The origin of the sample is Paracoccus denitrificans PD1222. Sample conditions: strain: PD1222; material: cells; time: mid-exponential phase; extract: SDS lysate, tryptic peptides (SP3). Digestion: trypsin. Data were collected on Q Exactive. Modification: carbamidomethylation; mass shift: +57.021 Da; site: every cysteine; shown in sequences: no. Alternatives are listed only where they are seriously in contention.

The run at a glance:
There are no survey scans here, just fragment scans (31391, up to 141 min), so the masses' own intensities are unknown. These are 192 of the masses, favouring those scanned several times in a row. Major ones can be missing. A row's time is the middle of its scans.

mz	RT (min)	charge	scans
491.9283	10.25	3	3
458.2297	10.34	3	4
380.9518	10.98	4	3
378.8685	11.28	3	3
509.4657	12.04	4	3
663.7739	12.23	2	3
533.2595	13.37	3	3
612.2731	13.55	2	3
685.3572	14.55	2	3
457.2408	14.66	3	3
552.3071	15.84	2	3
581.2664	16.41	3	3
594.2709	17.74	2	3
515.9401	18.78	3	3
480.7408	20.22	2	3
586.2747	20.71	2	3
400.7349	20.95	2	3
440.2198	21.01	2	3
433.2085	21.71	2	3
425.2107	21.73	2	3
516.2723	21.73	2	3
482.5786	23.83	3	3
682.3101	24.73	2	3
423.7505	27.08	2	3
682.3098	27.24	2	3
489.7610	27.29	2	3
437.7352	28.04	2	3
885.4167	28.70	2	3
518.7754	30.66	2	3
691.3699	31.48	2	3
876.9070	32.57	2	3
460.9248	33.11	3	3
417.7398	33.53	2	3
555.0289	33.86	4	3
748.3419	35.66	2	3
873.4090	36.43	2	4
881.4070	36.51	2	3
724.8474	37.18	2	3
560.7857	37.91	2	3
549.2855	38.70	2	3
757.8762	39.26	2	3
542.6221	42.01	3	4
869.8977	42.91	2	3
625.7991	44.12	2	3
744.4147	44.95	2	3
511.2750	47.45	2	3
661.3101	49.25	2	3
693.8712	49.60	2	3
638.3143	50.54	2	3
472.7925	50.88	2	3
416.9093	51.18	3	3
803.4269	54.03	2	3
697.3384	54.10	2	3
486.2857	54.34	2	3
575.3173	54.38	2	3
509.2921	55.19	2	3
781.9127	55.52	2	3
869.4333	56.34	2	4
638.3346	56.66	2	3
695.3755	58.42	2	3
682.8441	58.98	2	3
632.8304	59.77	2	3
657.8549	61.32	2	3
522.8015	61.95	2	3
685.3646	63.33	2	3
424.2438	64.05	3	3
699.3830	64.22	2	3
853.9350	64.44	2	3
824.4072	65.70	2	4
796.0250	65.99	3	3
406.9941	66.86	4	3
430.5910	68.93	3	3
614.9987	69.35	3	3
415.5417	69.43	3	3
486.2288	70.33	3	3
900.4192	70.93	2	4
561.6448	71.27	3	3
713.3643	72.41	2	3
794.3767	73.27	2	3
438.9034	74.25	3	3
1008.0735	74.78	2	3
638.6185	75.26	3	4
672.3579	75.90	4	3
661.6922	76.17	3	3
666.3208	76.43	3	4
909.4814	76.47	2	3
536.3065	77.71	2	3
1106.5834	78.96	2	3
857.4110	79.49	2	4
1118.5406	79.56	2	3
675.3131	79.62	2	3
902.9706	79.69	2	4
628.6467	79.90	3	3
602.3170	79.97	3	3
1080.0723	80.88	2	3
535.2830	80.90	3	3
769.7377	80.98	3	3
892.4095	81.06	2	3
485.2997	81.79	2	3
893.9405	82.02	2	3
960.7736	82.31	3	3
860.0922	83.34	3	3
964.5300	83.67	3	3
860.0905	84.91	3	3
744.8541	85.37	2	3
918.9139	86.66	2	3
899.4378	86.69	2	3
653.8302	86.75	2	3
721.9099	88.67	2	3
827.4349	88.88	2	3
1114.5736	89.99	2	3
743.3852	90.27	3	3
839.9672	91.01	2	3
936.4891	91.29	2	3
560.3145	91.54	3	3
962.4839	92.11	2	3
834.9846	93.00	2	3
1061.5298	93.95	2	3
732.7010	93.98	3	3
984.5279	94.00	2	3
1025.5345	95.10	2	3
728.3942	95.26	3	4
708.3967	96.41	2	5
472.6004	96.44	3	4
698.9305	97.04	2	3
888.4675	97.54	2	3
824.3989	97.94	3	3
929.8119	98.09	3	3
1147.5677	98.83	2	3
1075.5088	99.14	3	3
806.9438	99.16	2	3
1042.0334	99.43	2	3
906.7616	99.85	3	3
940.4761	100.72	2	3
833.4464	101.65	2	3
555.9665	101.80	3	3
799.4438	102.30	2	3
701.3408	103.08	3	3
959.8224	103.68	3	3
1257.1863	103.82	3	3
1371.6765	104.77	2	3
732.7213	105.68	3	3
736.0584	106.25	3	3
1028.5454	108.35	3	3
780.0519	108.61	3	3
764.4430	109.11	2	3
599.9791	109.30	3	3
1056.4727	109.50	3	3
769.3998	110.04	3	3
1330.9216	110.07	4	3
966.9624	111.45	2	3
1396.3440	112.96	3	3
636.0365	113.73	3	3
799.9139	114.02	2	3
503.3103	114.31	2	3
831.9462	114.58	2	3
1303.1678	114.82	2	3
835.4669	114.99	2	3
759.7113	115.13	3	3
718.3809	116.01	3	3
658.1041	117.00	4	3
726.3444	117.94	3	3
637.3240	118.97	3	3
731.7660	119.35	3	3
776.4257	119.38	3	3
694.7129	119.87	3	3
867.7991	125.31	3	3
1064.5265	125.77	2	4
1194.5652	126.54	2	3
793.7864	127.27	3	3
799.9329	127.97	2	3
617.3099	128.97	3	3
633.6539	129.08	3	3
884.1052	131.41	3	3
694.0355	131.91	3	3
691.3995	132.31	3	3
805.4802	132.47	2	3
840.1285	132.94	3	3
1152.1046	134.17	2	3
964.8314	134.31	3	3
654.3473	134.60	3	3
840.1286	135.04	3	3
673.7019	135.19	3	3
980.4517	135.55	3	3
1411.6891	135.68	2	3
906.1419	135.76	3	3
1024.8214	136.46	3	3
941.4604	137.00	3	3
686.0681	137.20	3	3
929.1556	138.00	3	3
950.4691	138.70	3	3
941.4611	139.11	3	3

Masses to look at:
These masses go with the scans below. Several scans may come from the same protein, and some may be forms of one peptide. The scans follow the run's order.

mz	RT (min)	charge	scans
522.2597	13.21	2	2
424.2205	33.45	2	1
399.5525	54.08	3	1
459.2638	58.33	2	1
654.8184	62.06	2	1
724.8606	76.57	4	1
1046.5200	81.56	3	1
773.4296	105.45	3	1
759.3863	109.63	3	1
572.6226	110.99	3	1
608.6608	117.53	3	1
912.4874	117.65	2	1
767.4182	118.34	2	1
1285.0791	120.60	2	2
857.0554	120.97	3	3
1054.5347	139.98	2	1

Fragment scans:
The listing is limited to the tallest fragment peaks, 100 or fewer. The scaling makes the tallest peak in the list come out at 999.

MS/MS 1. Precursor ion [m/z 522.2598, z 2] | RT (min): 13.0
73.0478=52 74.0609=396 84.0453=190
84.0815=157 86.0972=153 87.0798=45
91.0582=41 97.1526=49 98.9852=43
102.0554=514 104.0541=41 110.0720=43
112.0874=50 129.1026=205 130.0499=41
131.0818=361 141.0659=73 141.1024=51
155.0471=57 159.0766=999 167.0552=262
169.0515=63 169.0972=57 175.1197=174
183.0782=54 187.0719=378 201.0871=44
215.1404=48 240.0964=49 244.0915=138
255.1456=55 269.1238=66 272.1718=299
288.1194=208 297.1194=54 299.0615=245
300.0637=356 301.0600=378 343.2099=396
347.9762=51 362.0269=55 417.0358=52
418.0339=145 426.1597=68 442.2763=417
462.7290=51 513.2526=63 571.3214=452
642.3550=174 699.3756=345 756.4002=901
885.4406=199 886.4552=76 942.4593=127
Best match: TGEGGAEVAPR, near certain
Source protein: Transcription termination/antitermination protein NusG (nusG, A1B010)
Assigned peaks:
- 74.0609: a(1)
- 84.0453: immonium E-H2O
- 102.0554: immonium E
- 112.0874: immonium R-NH3
- 131.0818: a(2)
- 141.0659: b(2)-H2O
- 141.1024: int. AP-CO
- 159.0766: b(2)
- 169.0972: int. AP
- 175.1197: y(1)
- 183.0782: int. AE-H2O
- 187.0719: int. GE
- 201.0871: int. AE
- 244.0915: int. GEG
- 255.1456: y(2)-NH3
- 272.1718: y(2)
- 288.1194: b(3)
- 343.2099: y(3)
- 442.2763: y(4)
- 462.7290: y(10)-H2O++
- 513.2526: precursor-H2O++
- 571.3214: y(5)
- 642.3550: y(6)
- 699.3756: y(7)
- 756.4002: y(8)
- 885.4406: y(9)
- 942.4593: y(10)

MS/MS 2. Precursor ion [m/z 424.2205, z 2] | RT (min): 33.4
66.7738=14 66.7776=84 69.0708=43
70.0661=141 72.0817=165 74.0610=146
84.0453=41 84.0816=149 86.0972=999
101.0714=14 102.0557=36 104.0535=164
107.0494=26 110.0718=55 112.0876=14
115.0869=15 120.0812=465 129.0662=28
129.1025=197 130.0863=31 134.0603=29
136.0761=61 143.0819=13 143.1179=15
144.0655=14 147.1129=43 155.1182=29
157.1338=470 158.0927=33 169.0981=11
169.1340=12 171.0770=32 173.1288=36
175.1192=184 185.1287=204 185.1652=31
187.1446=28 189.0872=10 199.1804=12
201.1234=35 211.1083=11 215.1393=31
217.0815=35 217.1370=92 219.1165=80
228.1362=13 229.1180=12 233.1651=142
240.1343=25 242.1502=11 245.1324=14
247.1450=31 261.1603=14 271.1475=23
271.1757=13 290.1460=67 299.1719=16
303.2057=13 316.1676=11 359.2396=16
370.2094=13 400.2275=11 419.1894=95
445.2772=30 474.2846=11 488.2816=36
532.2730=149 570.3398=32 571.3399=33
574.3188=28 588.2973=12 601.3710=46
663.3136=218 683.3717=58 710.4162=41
Best match: ALMIEDR, very likely
Source protein: Alcohol dehydrogenase GroES domain protein (Pden_1107, A1B121)
Assigned peaks:
- 84.0453: immonium E-H2O
- 86.0972: immonium L/I
- 102.0557: immonium E
- 104.0535: immonium M
- 112.0876: immonium R-NH3
- 157.1338: a(2)
- 158.0927: y(1)-NH3
- 175.1192: y(1)
- 185.1287: b(2)
- 217.1370: int. LM-CO
- 245.1324: int. LM
- 290.1460: y(2)
- 316.1676: b(3)
- 419.1894: y(3)
- 532.2730: y(4)
- 663.3136: y(5)

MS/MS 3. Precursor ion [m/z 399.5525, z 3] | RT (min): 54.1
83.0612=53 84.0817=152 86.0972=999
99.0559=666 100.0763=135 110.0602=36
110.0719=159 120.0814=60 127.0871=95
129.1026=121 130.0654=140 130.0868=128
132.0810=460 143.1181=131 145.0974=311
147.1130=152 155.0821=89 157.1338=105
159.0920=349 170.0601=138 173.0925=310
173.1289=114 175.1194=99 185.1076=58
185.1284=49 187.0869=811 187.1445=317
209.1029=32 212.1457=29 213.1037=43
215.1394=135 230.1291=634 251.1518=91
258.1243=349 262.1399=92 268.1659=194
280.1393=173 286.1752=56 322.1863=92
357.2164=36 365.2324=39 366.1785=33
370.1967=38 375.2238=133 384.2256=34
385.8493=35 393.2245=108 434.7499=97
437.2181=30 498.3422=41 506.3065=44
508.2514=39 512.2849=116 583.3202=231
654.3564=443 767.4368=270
Best match: AWATLAAHLDK, near certain
Source protein: Alcohol dehydrogenase GroES domain protein (Pden_1107, A1B121)
Assigned peaks:
- 84.0817: immonium K-NH3
- 86.0972: immonium L/I
- 110.0719: immonium H
- 129.1026: y(1)-H2O
- 130.0868: y(1)-NH3
- 145.0974: int. AT-CO
- 147.1130: y(1)
- 155.0821: int. AT-H2O
- 157.1338: int. LA-CO
- 159.0920: immonium W
- 173.0925: int. AT
- 185.1284: int. LA
- 187.1445: int. TL-CO
- 209.1029: int. AH
- 215.1394: int. TL
- 230.1291: a(2)
- 251.1518: int. HL
- 258.1243: b(2)
- 262.1399: y(2)
- 268.1659: int. ATL-H2O
- 280.1393: int. AAH
- 286.1752: int. ATL
- 322.1863: int. AHL
- 357.2164: y(3)-H2O
- 366.1785: int. HLD
- 375.2238: y(3)
- 384.2256: y(7)++
- 393.2245: int. LAAH
- 434.7499: y(8)++
- 437.2181: int. AHLD
- 512.2849: y(4)
- 583.3202: y(5)
- 654.3564: y(6)
- 767.4368: y(7)

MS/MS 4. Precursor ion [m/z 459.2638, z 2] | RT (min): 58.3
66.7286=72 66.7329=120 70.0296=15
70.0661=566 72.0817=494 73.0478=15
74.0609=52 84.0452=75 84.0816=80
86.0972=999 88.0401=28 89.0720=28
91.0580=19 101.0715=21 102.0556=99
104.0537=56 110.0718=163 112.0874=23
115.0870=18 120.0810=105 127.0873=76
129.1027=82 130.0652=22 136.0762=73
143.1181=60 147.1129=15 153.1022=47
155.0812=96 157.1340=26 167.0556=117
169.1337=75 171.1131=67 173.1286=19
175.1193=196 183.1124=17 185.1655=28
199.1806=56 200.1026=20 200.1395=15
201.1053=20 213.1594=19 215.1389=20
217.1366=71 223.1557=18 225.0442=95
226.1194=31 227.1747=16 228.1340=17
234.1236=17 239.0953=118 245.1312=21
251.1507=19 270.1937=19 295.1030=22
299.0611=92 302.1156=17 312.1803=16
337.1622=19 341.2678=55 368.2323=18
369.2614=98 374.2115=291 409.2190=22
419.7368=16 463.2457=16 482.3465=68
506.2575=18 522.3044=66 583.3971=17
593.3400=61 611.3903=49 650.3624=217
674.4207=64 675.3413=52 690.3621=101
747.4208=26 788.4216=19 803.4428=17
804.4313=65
Best match: LGPGALSFR, near certain
Source protein: 2-oxoglutarate dehydrogenase E1 component (Pden_3049, A1B6I6)
Assigned peaks:
- 70.0661: immonium P
- 86.0972: immonium L/I
- 112.0874: immonium R-NH3
- 120.0810: immonium F
- 127.0873: int. GP-CO
- 143.1181: a(2)
- 153.1022: b(2)-H2O
- 155.0812: int. GP
- 171.1131: b(2)
- 175.1193: y(1)
- 226.1194: int. PGA
- 374.2115: y(7)++
- 409.2190: y(3)
- 522.3044: y(4)
- 593.3400: y(5)
- 650.3624: y(6)
- 747.4208: y(7)
- 804.4313: y(8)

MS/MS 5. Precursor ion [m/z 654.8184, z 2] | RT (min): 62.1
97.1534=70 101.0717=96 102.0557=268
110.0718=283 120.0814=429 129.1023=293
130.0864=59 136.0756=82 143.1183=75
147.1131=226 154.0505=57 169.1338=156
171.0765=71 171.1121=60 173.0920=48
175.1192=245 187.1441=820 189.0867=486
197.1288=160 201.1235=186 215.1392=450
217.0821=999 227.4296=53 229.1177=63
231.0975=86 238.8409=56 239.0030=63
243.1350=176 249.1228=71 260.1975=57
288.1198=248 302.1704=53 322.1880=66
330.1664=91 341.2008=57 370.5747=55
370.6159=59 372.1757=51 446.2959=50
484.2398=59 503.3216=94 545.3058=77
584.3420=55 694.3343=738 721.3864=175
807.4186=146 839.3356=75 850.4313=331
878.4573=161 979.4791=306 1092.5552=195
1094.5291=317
Best match: SELEESMGSVLK, near certain
Source protein: Major facilitator superfamily MFS_1 (Pden_2770, A1B5R0)
Assigned peaks:
- 102.0557: immonium E
- 129.1023: y(1)-H2O
- 130.0864: y(1)-NH3
- 147.1131: y(1)
- 189.0867: a(2)
- 217.0821: b(2)
- 260.1975: y(2)
- 302.1704: a(3)
- 330.1664: b(3)
- 372.1757: int. ELE
- 446.2959: y(4)
- 503.3216: y(5)
- 721.3864: y(7)
- 850.4313: y(8)
- 979.4791: y(9)
- 1092.5552: y(10)
Probable second peptide in the scan: TLSEALPYMQR (2+), giving y(1) 175.1192, b(2) 215.1392, y(5) 694.3343, y(6) 807.4186, y(7) 878.4573, y(9) 1094.5291

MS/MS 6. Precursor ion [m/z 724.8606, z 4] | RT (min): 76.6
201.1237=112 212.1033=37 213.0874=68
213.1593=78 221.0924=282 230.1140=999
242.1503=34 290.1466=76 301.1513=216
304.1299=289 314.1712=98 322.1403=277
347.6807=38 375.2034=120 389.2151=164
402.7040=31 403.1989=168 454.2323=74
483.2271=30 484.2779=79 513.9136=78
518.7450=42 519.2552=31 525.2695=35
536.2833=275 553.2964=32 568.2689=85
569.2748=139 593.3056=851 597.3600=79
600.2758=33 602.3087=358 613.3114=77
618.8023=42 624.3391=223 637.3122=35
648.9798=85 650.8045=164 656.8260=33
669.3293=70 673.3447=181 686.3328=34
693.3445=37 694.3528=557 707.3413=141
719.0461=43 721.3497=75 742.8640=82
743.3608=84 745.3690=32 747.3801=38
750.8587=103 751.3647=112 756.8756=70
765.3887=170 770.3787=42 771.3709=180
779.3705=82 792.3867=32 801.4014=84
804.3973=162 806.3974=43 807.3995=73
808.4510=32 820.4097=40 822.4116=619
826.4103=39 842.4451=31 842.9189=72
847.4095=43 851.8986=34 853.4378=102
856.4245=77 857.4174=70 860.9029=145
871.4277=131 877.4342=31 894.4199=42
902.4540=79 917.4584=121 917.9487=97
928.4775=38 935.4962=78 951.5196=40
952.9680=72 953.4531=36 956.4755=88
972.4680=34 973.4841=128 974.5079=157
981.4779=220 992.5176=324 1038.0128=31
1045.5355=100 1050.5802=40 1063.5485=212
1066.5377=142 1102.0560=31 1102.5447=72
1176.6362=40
Best match: GYTVTAATGRPETHDYLAGLGATGFVDR, near certain
Source protein: Alcohol dehydrogenase GroES domain protein (Pden_1107, A1B121)
Assigned peaks:
- 201.1237: int. TV
- 212.1033: int. ATG-H2O
- 221.0924: b(2)
- 230.1140: int. ATG
- 242.1503: int. LAG
- 290.1466: y(2)
- 301.1513: int. AATG
- 304.1299: b(3)-H2O
- 322.1403: b(3)
- 347.6807: y(6)++
- 389.2151: y(3)
- 402.7040: y(8)-H2O++
- 403.1989: b(4)-H2O
- 519.2552: y(4)-NH3
- 536.2833: y(4)
- 593.3056: y(5)
- 694.3528: y(6)
- 779.3705: b(15)++
- 804.3973: b(9)-H2O
- 851.8986: b(16)-H2O++
- 860.9029: b(16)++
- 935.4962: y(9)
- 952.9680: b(18)++
- 972.4680: b(19)-H2O++
- 974.5079: y(10)-H2O
- 981.4779: b(19)++
- 992.5176: y(10)
- 1038.0128: b(20)++
- 1045.5355: y(11)-H2O
- 1063.5485: y(11)
- 1176.6362: y(12)
Probable second peptide in the scan: WQQGISLCVEATQAPMAQR (3+), giving y(5) 602.3087, b(5) 613.3114, y(6) 673.3447, y(7) 801.4014, y(8) 902.4540, y(9) 973.4841

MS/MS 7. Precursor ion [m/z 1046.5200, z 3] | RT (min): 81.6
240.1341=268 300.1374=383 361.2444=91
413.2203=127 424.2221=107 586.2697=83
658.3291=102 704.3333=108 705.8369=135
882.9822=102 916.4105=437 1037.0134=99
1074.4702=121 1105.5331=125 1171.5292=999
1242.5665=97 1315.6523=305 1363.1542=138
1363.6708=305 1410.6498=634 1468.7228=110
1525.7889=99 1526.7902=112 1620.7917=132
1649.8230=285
Best match: AMPLPDAASAADHVVAPIPAAPSAPDQQGESR, very likely
Source protein: 2-oxoglutarate dehydrogenase E1 component (Pden_3049, A1B6I6)
Assigned peaks:
- 240.1341: int. PAA
- 300.1374: b(3)
- 413.2203: b(4)
- 586.2697: y(11)++
- 704.3333: y(6)
- 705.8369: y(14)++
- 916.4105: y(8)
- 1074.4702: y(10)
- 1171.5292: y(11)
- 1242.5665: y(12)
- 1363.1542: y(28)++
- 1410.6498: y(14)
- 1620.7917: y(16)

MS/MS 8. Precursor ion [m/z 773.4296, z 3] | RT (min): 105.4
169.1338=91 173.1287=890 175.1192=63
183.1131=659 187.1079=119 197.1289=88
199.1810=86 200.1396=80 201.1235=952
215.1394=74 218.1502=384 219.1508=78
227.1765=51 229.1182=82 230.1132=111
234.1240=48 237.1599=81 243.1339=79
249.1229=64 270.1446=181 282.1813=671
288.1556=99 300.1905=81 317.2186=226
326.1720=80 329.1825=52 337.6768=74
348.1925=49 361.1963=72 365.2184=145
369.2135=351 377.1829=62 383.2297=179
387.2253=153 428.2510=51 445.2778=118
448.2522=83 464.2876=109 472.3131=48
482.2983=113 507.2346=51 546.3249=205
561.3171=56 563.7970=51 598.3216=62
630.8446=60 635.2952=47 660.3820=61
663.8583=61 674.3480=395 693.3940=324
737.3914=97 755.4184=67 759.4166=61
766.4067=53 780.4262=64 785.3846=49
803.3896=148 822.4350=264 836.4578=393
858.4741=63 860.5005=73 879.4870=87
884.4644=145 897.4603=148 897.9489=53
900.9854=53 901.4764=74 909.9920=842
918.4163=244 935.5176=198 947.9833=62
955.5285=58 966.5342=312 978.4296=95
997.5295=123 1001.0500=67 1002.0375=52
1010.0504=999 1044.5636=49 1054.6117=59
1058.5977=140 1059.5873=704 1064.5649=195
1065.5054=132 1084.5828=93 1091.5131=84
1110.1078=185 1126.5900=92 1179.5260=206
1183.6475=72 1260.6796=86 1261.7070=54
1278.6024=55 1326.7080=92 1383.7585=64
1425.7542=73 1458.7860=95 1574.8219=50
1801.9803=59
Best match: VTVSIFGRPTPVELEFTQVAK, near certain
Source protein: Transcription termination/antitermination protein NusG (nusG, A1B010)
Assigned peaks:
- 169.1338: int. PV-CO
- 173.1287: a(2)
- 183.1131: b(2)-H2O
- 187.1079: int. VS
- 197.1289: int. PV
- 200.1396: y(2)-H2O
- 201.1235: b(2)
- 215.1394: int. EL-CO
- 218.1502: y(2)
- 219.1508: y(2) iso1
- 229.1182: int. VE
- 230.1132: int. TQ
- 243.1339: int. EL
- 249.1229: int. FT
- 270.1446: int. TVS-H2O
- 282.1813: b(3)-H2O
- 288.1556: int. TVS
- 300.1905: b(3)
- 317.2186: y(3)
- 326.1720: int. PVE
- 329.1825: int. TQV
- 348.1925: int. SIF
- 361.1963: int. FGR
- 369.2135: b(4)-H2O
- 377.1829: int. FTQ
- 387.2253: b(4)
- 428.2510: y(4)-NH3
- 445.2778: y(4)
- 482.2983: b(5)-H2O
- 546.3249: y(5)
- 630.8446: y(11)++
- 693.3940: y(6)
- 822.4350: y(7)
- 836.4578: y(15)++
- 860.5005: b(8)
- 900.9854: y(16)-H2O++
- 901.4764: y(16)-NH3++
- 909.9920: y(16)++
- 935.5176: y(8)
- 966.5342: y(17)++
- 1001.0500: y(18)-H2O++
- 1010.0504: y(18)++
- 1058.5977: b(10)
- 1059.5873: y(19)++
- 1064.5649: y(9)
- 1110.1078: y(20)++
- 1260.6796: y(11)
- 1383.7585: b(13)
- 1458.7860: y(13)
Probable second peptide in the scan: QLCDQTGTLLVLDEVQSGMGR (3+), giving y(1) 175.1192, y(5) 507.2346, y(6) 635.2952, y(9) 978.4296, y(10) 1091.5131, y(15) 1574.8219

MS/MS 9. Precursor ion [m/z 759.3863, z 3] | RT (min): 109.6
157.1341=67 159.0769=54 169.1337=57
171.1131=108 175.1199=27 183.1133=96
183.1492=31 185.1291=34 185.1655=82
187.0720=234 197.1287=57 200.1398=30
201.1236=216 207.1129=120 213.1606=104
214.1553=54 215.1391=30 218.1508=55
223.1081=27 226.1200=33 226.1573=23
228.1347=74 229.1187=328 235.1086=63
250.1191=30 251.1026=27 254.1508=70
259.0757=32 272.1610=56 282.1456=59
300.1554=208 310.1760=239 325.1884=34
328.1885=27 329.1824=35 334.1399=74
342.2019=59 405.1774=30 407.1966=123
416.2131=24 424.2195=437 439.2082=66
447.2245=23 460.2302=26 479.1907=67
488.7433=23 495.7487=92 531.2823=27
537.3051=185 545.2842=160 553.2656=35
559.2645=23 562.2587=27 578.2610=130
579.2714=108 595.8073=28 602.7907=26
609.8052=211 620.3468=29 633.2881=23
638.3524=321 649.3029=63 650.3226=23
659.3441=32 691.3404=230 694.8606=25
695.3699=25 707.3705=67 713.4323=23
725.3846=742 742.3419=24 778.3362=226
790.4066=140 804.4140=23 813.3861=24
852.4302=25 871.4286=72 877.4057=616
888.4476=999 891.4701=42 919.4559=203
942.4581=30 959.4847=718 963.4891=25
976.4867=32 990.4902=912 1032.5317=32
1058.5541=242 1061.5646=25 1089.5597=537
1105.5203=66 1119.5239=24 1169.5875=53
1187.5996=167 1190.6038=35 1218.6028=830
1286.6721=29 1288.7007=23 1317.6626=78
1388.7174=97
Best match: DALPDHEVLVEVAYSTLNYK, near certain
Source protein: Alcohol dehydrogenase GroES domain protein (Pden_1107, A1B121)
Assigned peaks:
- 157.1341: int. AL-CO
- 159.0769: a(2)
- 171.1131: int. VA
- 185.1291: int. AL
- 185.1655: int. VL-CO
- 187.0720: b(2)
- 197.1287: int. TL-H2O
- 200.1398: int. LN-CO
- 201.1236: int. EV-CO
- 207.1129: int. AY-CO
- 213.1606: int. VL
- 215.1391: int. TL
- 223.1081: int. YS-CO
- 228.1347: int. LN
- 229.1187: int. EV
- 235.1086: int. AY
- 251.1026: int. YS
- 272.1610: a(3)
- 282.1456: b(3)-H2O
- 300.1554: b(3)
- 310.1760: y(2)
- 328.1885: int. VEV
- 329.1824: int. TLN
- 342.2019: int. EVL
- 407.1966: y(3)-NH3
- 416.2131: int. STLN
- 424.2195: y(3)
- 439.2082: b(8)++
- 479.1907: int. PDHE
- 495.7487: b(9)++
- 537.3051: y(4)
- 545.2842: b(10)++
- 578.2610: int. PDHEV
- 609.8052: b(11)++
- 620.3468: y(5)-H2O
- 638.3524: y(5)
- 659.3441: b(12)++
- 691.3404: int. PDHEVL
- 694.8606: b(13)++
- 707.3705: y(6)-H2O
- 725.3846: y(6)
- 778.3362: b(7)
- 871.4286: y(7)-NH3
- 877.4057: b(8)
- 888.4476: y(7)
- 942.4581: y(8)-NH3
- 959.4847: y(8)
- 990.4902: b(9)
- 1058.5541: y(9)
- 1061.5646: a(10)
- 1089.5597: b(10)
- 1169.5875: y(10)-H2O
- 1187.5996: y(10)
- 1190.6038: a(11)
- 1218.6028: b(11)
- 1286.6721: y(11)
- 1317.6626: b(12)
- 1388.7174: b(13)

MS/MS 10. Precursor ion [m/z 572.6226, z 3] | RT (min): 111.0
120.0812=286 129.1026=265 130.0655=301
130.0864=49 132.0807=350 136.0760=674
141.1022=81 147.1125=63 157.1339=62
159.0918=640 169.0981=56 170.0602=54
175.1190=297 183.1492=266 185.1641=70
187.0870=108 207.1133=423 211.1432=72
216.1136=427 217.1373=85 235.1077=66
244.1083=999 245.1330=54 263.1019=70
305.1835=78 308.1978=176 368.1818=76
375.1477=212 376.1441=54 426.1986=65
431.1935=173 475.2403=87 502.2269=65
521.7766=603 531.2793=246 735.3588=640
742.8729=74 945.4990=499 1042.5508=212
Best match: GWMLWPPIPYHYR, near certain
Source protein: Binding-protein-dependent transport systems inner membrane component (Pden_1805, A1B308)
Assigned peaks:
- 136.0760: immonium Y
- 159.0918: immonium W
- 175.1190: y(1)
- 183.1492: int. PI-CO
- 211.1432: int. PI
- 216.1136: a(2)
- 217.1373: int. ML-CO
- 244.1083: b(2)
- 245.1330: int. ML
- 308.1978: int. PPI
- 368.1818: y(5)++
- 375.1477: b(3)
- 475.2403: y(3)
- 521.7766: y(8)++
- 735.3588: y(5)
- 945.4990: y(7)
- 1042.5508: y(8)

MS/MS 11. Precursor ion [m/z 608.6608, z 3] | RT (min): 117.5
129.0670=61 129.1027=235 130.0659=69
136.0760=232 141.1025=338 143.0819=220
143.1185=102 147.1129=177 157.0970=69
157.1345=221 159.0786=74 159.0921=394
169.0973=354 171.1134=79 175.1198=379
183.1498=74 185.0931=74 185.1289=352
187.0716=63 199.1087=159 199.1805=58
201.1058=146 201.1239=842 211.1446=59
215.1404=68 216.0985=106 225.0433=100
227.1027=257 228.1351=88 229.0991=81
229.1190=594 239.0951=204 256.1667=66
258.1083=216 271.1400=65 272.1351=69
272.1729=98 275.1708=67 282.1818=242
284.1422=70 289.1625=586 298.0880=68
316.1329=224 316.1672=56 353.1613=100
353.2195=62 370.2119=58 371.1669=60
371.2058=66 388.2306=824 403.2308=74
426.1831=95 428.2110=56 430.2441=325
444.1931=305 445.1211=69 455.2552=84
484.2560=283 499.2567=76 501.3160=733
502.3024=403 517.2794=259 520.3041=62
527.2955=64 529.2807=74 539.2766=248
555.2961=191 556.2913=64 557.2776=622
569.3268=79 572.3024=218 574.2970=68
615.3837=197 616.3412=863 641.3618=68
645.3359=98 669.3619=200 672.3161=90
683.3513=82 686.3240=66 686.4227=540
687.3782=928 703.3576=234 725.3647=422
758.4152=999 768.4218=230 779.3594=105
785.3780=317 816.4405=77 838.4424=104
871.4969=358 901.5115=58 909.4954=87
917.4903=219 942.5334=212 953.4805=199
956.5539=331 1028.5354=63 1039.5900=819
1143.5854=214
Best match: VEPMSQLPALAADIVGGR, near certain
Source protein: Alcohol dehydrogenase GroES domain protein (Pden_1107, A1B121)
Assigned peaks:
- 129.1027: int. VG-CO
- 141.1025: int. PA-CO
- 143.0819: int. AA
- 157.0970: int. VG
- 157.1345: int. AL-CO
- 169.0973: int. PA
- 175.1198: y(1)
- 183.1498: int. LP-CO
- 185.1289: int. AL
- 187.0716: int. AD
- 199.1087: int. EP-CO
- 201.1058: int. PM-CO
- 201.1239: a(2)
- 211.1446: int. LP
- 216.0985: int. SQ
- 227.1027: int. EP
- 229.0991: int. PM
- 229.1190: b(2)
- 256.1667: int. ALA
- 258.1083: int. AAD
- 272.1351: y(3)-NH3
- 282.1818: int. LPA
- 289.1625: y(3)
- 316.1329: int. PMS
- 353.2195: int. PALA
- 371.2058: y(4)-NH3
- 388.2306: y(4)
- 444.1931: int. PMSQ
- 501.3160: y(5)
- 520.3041: y(11)++
- 557.2776: int. PMSQL
- 616.3412: y(6)
- 669.3619: y(7)-H2O
- 687.3782: y(7)
- 758.4152: y(8)
- 785.3780: b(7)
- 871.4969: y(9)
- 942.5334: y(10)
- 953.4805: b(9)
- 1039.5900: y(11)

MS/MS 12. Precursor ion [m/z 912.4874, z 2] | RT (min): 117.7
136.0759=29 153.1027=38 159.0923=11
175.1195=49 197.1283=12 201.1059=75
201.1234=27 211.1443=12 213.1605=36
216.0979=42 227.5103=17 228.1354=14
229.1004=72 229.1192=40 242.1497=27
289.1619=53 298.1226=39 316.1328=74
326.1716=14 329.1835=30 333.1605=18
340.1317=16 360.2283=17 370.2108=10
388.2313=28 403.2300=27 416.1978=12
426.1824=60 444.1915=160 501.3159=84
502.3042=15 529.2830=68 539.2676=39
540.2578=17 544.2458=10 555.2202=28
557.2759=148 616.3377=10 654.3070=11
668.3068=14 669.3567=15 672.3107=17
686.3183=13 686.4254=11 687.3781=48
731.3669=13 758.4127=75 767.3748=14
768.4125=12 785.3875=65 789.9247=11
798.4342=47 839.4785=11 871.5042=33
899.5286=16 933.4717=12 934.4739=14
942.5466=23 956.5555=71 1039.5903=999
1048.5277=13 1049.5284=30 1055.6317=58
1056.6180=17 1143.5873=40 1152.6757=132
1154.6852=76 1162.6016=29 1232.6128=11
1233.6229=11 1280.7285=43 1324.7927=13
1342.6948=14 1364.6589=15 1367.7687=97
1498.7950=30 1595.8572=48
The same neutral mass as scan 11, in a different charge state and at about the same time. Shared peaks include scan 11's y(4), y(5), y(6), y(7), y(8), y(9), y(10) and y(11).
Best match: VEPMSQLPALAADIVGGR, near certain
Source protein: Alcohol dehydrogenase GroES domain protein (Pden_1107, A1B121)
Assigned peaks:
- 175.1195: y(1)
- 201.1059: int. PM-CO
- 201.1234: a(2)
- 211.1443: int. LP
- 213.1605: int. IV
- 216.0979: int. SQ
- 229.1004: int. PM
- 229.1192: b(2)
- 242.1497: int. QL
- 289.1619: y(3)
- 298.1226: int. PMS-H2O
- 316.1328: int. PMS
- 326.1716: b(3)
- 329.1835: int. SQL
- 388.2313: y(4)
- 444.1915: int. PMSQ
- 501.3159: y(5)
- 544.2458: b(5)
- 557.2759: int. PMSQL
- 616.3377: y(6)
- 672.3107: b(6)
- 687.3781: y(7)
- 758.4127: y(8)
- 767.3748: b(7)-H2O
- 785.3875: b(7)
- 789.9247: y(16)-NH3++
- 798.4342: y(16)++
- 871.5042: y(9)
- 942.5466: y(10)
- 1039.5903: y(11)
- 1049.5284: b(10)-NH3
- 1152.6757: y(12)
- 1280.7285: y(13)
- 1367.7687: y(14)
- 1498.7950: y(15)
- 1595.8572: y(16)

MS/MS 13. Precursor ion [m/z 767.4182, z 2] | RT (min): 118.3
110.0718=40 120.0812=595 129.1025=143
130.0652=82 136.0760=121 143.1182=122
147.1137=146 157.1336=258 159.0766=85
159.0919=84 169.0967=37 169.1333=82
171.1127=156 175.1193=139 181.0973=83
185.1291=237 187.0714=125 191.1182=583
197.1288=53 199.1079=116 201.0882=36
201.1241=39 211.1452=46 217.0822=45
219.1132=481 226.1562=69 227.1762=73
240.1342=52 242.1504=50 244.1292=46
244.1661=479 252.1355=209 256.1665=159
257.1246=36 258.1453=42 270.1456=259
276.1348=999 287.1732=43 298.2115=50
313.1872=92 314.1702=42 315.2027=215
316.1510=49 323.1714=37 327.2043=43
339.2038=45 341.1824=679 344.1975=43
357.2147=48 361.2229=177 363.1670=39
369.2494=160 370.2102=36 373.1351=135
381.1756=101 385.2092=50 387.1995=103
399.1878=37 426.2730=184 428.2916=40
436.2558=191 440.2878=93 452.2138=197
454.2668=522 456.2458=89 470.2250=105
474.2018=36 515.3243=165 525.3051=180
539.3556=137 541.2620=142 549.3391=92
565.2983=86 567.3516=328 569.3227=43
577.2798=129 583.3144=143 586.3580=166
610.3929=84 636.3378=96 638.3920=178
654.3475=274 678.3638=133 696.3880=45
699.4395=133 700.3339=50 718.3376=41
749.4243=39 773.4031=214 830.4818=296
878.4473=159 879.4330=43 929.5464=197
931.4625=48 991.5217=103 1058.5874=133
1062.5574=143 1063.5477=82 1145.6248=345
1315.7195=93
Best match: AFGLSEVMLASLAPK, near certain
Source protein: LrgB family protein (Pden_2740, A1B5N0)
Assigned peaks:
- 120.0812: immonium F
- 129.1025: y(1)-H2O
- 147.1137: y(1)
- 191.1182: a(2)
- 219.1132: b(2)
- 226.1562: y(2)-H2O
- 240.1342: int. GLS-H2O
- 244.1661: y(2)
- 258.1453: int. GLS
- 276.1348: b(3)
- 315.2027: y(3)
- 316.1510: int. SEV
- 428.2916: y(4)
- 515.3243: y(5)
- 569.3227: y(6)-NH3
- 586.3580: y(6)
- 699.4395: y(7)
- 830.4818: y(8)
- 929.5464: y(9)
- 1058.5874: y(10)
- 1145.6248: y(11)
- 1315.7195: y(13)

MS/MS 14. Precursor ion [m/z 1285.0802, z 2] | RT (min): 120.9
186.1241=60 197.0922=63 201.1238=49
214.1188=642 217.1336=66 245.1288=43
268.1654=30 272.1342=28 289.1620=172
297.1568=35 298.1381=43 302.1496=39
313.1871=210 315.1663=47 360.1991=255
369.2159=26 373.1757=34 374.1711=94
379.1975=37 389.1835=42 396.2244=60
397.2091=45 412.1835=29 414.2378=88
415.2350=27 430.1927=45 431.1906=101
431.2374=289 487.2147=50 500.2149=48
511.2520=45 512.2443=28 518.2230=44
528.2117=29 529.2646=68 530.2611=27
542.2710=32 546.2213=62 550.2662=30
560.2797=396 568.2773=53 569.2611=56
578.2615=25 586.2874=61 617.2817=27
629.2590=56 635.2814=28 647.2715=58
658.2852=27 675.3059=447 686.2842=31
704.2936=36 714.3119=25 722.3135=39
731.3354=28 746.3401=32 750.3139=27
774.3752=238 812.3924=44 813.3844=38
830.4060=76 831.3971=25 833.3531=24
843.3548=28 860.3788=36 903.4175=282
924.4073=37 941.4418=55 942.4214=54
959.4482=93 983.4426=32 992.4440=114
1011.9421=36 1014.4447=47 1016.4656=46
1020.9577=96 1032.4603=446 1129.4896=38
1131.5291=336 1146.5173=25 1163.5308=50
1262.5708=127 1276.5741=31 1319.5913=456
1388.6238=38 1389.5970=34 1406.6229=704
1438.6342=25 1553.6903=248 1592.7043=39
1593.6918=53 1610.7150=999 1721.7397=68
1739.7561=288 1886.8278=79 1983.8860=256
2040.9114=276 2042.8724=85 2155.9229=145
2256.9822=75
Best match: VNVTDGPFEGFSGMVEEVDEAANR, near certain
Source protein: Transcription termination/antitermination protein NusG (nusG, A1B010)
Assigned peaks:
- 186.1241: a(2)
- 197.0922: b(2)-NH3
- 201.1238: int. VT
- 214.1188: b(2)
- 217.1336: int. PF-CO
- 245.1288: int. PF
- 272.1342: y(2)-NH3
- 289.1620: y(2)
- 297.1568: int. NVT-H2O
- 302.1496: int. GPF
- 313.1871: b(3)
- 315.1663: int. NVT
- 360.1991: y(3)
- 374.1711: int. PFE
- 396.2244: b(4)-H2O
- 397.2091: b(4)-NH3
- 414.2378: b(4)
- 430.1927: int. NVTD
- 431.1906: int. GPFE
- 431.2374: y(4)
- 511.2520: b(5)-H2O
- 529.2646: b(5)
- 542.2710: y(5)-H2O
- 560.2797: y(5)
- 568.2773: b(6)-H2O
- 569.2611: b(6)-NH3
- 578.2615: int. PFEGF
- 586.2874: b(6)
- 658.2852: y(6)-NH3
- 675.3059: y(6)
- 774.3752: y(7)
- 812.3924: b(8)-H2O
- 813.3844: b(8)-NH3
- 830.4060: b(8)
- 903.4175: y(8)
- 941.4418: b(9)-H2O
- 942.4214: b(9)-NH3
- 959.4482: b(9)
- 983.4426: y(18)-H2O++
- 992.4440: y(18)++
- 1011.9421: y(19)-H2O++
- 1014.4447: y(9)-H2O
- 1016.4656: b(10)
- 1020.9577: y(19)++
- 1032.4603: y(9)
- 1131.5291: y(10)
- 1146.5173: b(11)-NH3
- 1163.5308: b(11)
- 1262.5708: y(11)
- 1276.5741: precursor-NH3++
- 1319.5913: y(12)
- 1388.6238: y(13)-H2O
- 1389.5970: y(13)-NH3
- 1406.6229: y(13)
- 1438.6342: b(14)
- 1553.6903: y(14)
- 1592.7043: y(15)-H2O
- 1593.6918: y(15)-NH3
- 1610.7150: y(15)
- 1721.7397: y(16)-H2O
- 1739.7561: y(16)
- 1886.8278: y(17)
- 1983.8860: y(18)
- 2040.9114: y(19)
- 2155.9229: y(20)
- 2256.9822: y(21)

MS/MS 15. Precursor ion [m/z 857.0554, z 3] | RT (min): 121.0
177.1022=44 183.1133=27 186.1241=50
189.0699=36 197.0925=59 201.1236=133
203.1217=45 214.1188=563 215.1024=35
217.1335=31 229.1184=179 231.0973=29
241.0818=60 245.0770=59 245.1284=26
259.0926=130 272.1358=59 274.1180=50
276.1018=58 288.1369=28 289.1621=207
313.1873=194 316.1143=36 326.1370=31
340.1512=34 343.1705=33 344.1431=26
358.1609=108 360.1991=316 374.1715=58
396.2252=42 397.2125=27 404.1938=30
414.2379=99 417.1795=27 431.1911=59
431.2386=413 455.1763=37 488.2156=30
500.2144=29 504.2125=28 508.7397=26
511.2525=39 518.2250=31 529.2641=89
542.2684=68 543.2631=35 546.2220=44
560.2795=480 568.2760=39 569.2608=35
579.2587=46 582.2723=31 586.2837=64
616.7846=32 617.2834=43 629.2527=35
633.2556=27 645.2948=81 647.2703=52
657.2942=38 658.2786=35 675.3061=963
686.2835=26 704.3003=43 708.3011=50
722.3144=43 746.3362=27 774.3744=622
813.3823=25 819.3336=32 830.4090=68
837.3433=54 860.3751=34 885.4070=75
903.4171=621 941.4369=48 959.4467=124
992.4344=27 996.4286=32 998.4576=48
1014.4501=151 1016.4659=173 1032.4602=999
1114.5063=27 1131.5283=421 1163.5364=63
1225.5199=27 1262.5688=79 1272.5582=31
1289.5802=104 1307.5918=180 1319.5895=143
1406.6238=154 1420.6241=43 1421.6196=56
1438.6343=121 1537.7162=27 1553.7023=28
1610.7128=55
The same neutral mass as scan 14, in a different charge state and at about the same time. Shared peaks include that scan's y(9), y(10), y(11), y(12), y(13), y(14), y(15) and y(18)++.
Best match: VNVTDGPFEGFSGMVEEVDEAANR, near certain
Source protein: Transcription termination/antitermination protein NusG (nusG, A1B010)
Assigned peaks:
- 183.1133: int. VT-H2O
- 186.1241: a(2)
- 189.0699: int. GM
- 197.0925: b(2)-NH3
- 201.1236: int. VT
- 214.1188: b(2)
- 215.1024: int. VD
- 217.1335: int. PF-CO
- 229.1184: int. VE
- 231.0973: int. EE-CO
- 241.0818: int. EE-H2O
- 245.0770: int. DE
- 245.1284: int. PF
- 259.0926: int. EE
- 272.1358: y(2)-NH3
- 276.1018: int. SGM
- 288.1369: int. GMV
- 289.1621: y(2)
- 313.1873: b(3)
- 316.1143: int. DEA
- 326.1370: int. EVD-H2O
- 340.1512: int. VEE-H2O
- 343.1705: y(3)-NH3
- 344.1431: int. EVD
- 358.1609: int. VEE
- 360.1991: y(3)
- 374.1715: int. PFE
- 396.2252: b(4)-H2O
- 397.2125: b(4)-NH3
- 414.2379: b(4)
- 417.1795: int. DGPF
- 431.1911: int. GPFE
- 431.2386: y(4)
- 511.2525: b(5)-H2O
- 529.2641: b(5)
- 542.2684: y(5)-H2O
- 560.2795: y(5)
- 568.2760: b(6)-H2O
- 569.2608: b(6)-NH3
- 586.2837: b(6)
- 657.2942: y(6)-H2O
- 658.2786: y(6)-NH3
- 675.3061: y(6)
- 774.3744: y(7)
- 813.3823: b(8)-NH3
- 830.4090: b(8)
- 885.4070: y(8)-H2O
- 903.4171: y(8)
- 941.4369: b(9)-H2O
- 959.4467: b(9)
- 992.4344: y(18)++
- 998.4576: b(10)-H2O
- 1014.4501: y(9)-H2O
- 1016.4659: b(10)
- 1032.4602: y(9)
- 1114.5063: y(10)-NH3
- 1131.5283: y(10)
- 1163.5364: b(11)
- 1262.5688: y(11)
- 1289.5802: b(13)-H2O
- 1307.5918: b(13)
- 1319.5895: y(12)
- 1406.6238: y(13)
- 1420.6241: b(14)-H2O
- 1421.6196: b(14)-H2O iso1
- 1438.6343: b(14)
- 1553.7023: y(14)
- 1610.7128: y(15)

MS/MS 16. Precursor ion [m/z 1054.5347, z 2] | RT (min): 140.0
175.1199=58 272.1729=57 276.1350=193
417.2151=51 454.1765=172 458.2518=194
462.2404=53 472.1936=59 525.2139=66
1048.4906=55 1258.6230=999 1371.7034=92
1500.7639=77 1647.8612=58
Best match: ASFGVFQIPIAQEFDWPR, very likely
Source protein: Major facilitator superfamily MFS_1 (Pden_2770, A1B5R0)
Assigned peaks:
- 175.1199: y(1)
- 272.1729: y(2)
- 276.1350: int. FQ
- 458.2518: y(3)
- 462.2404: b(5)
- 1048.4906: y(8)
- 1258.6230: y(10)
- 1371.7034: y(11)

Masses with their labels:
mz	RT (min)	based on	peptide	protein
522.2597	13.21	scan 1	TGEGGAEVAPR	nusG
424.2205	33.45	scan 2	ALMIEDR	Alcohol dehydrogenase GroES domain protein (A1B121)
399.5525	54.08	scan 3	AWATLAAHLDK	Alcohol dehydrogenase GroES domain protein (A1B121)
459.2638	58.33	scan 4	LGPGALSFR	2-oxoglutarate dehydrogenase E1 component (A1B6I6)
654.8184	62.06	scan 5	SELEESMGSVLK	Major facilitator superfamily MFS_1 (A1B5R0)
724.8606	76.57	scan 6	GYTVTAATGRPETHDYLAGLGATGFVDR	Alcohol dehydrogenase GroES domain protein (A1B121)
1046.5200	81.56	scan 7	AMPLPDAASAADHVVAPIPAAPSAPDQQGESR	2-oxoglutarate dehydrogenase E1 component (A1B6I6)
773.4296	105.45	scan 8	VTVSIFGRPTPVELEFTQVAK	nusG
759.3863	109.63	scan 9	DALPDHEVLVEVAYSTLNYK	Alcohol dehydrogenase GroES domain protein (A1B121)
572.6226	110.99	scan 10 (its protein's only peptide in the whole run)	GWMLWPPIPYHYR	Binding-protein-dependent transport systems inner membrane component (A1B308) (rests on one peptide)
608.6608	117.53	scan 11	VEPMSQLPALAADIVGGR	Alcohol dehydrogenase GroES domain protein (A1B121)
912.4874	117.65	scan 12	VEPMSQLPALAADIVGGR	Alcohol dehydrogenase GroES domain protein (A1B121)
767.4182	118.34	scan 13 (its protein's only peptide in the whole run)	AFGLSEVMLASLAPK	LrgB family protein (A1B5N0) (rests on one peptide)
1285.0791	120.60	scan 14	VNVTDGPFEGFSGMVEEVDEAANR	nusG
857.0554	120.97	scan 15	VNVTDGPFEGFSGMVEEVDEAANR	nusG
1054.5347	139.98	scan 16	ASFGVFQIPIAQEFDWPR	Major facilitator superfamily MFS_1 (A1B5R0)

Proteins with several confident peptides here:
- Scans 1, 8, 14 and 15: 3 peptides of Transcription termination/antitermination protein NusG (nusG, A1B010). These scans cover residues 110-120, 131-154 and 157-177 of its 179 residues.
- Scans 2, 3, 6, 9, 11 and 12: 5 peptides of Alcohol dehydrogenase GroES domain protein (Pden_1107, A1B121). These scans cover residues 7-13, 27-46, 176-203, 284-294 and 303-320 of its 331 residues.
- Scans 4 and 7: 2 peptides of 2-oxoglutarate dehydrogenase E1 component (Pden_3049, A1B6I6). These scans cover residues 253-284 and 563-571 of its 617 residues.
- Scans 5 and 16: 2 peptides of Major facilitator superfamily MFS_1 (Pden_2770, A1B5R0). These scans cover residues 29-46 and 196-207 of its 414 residues.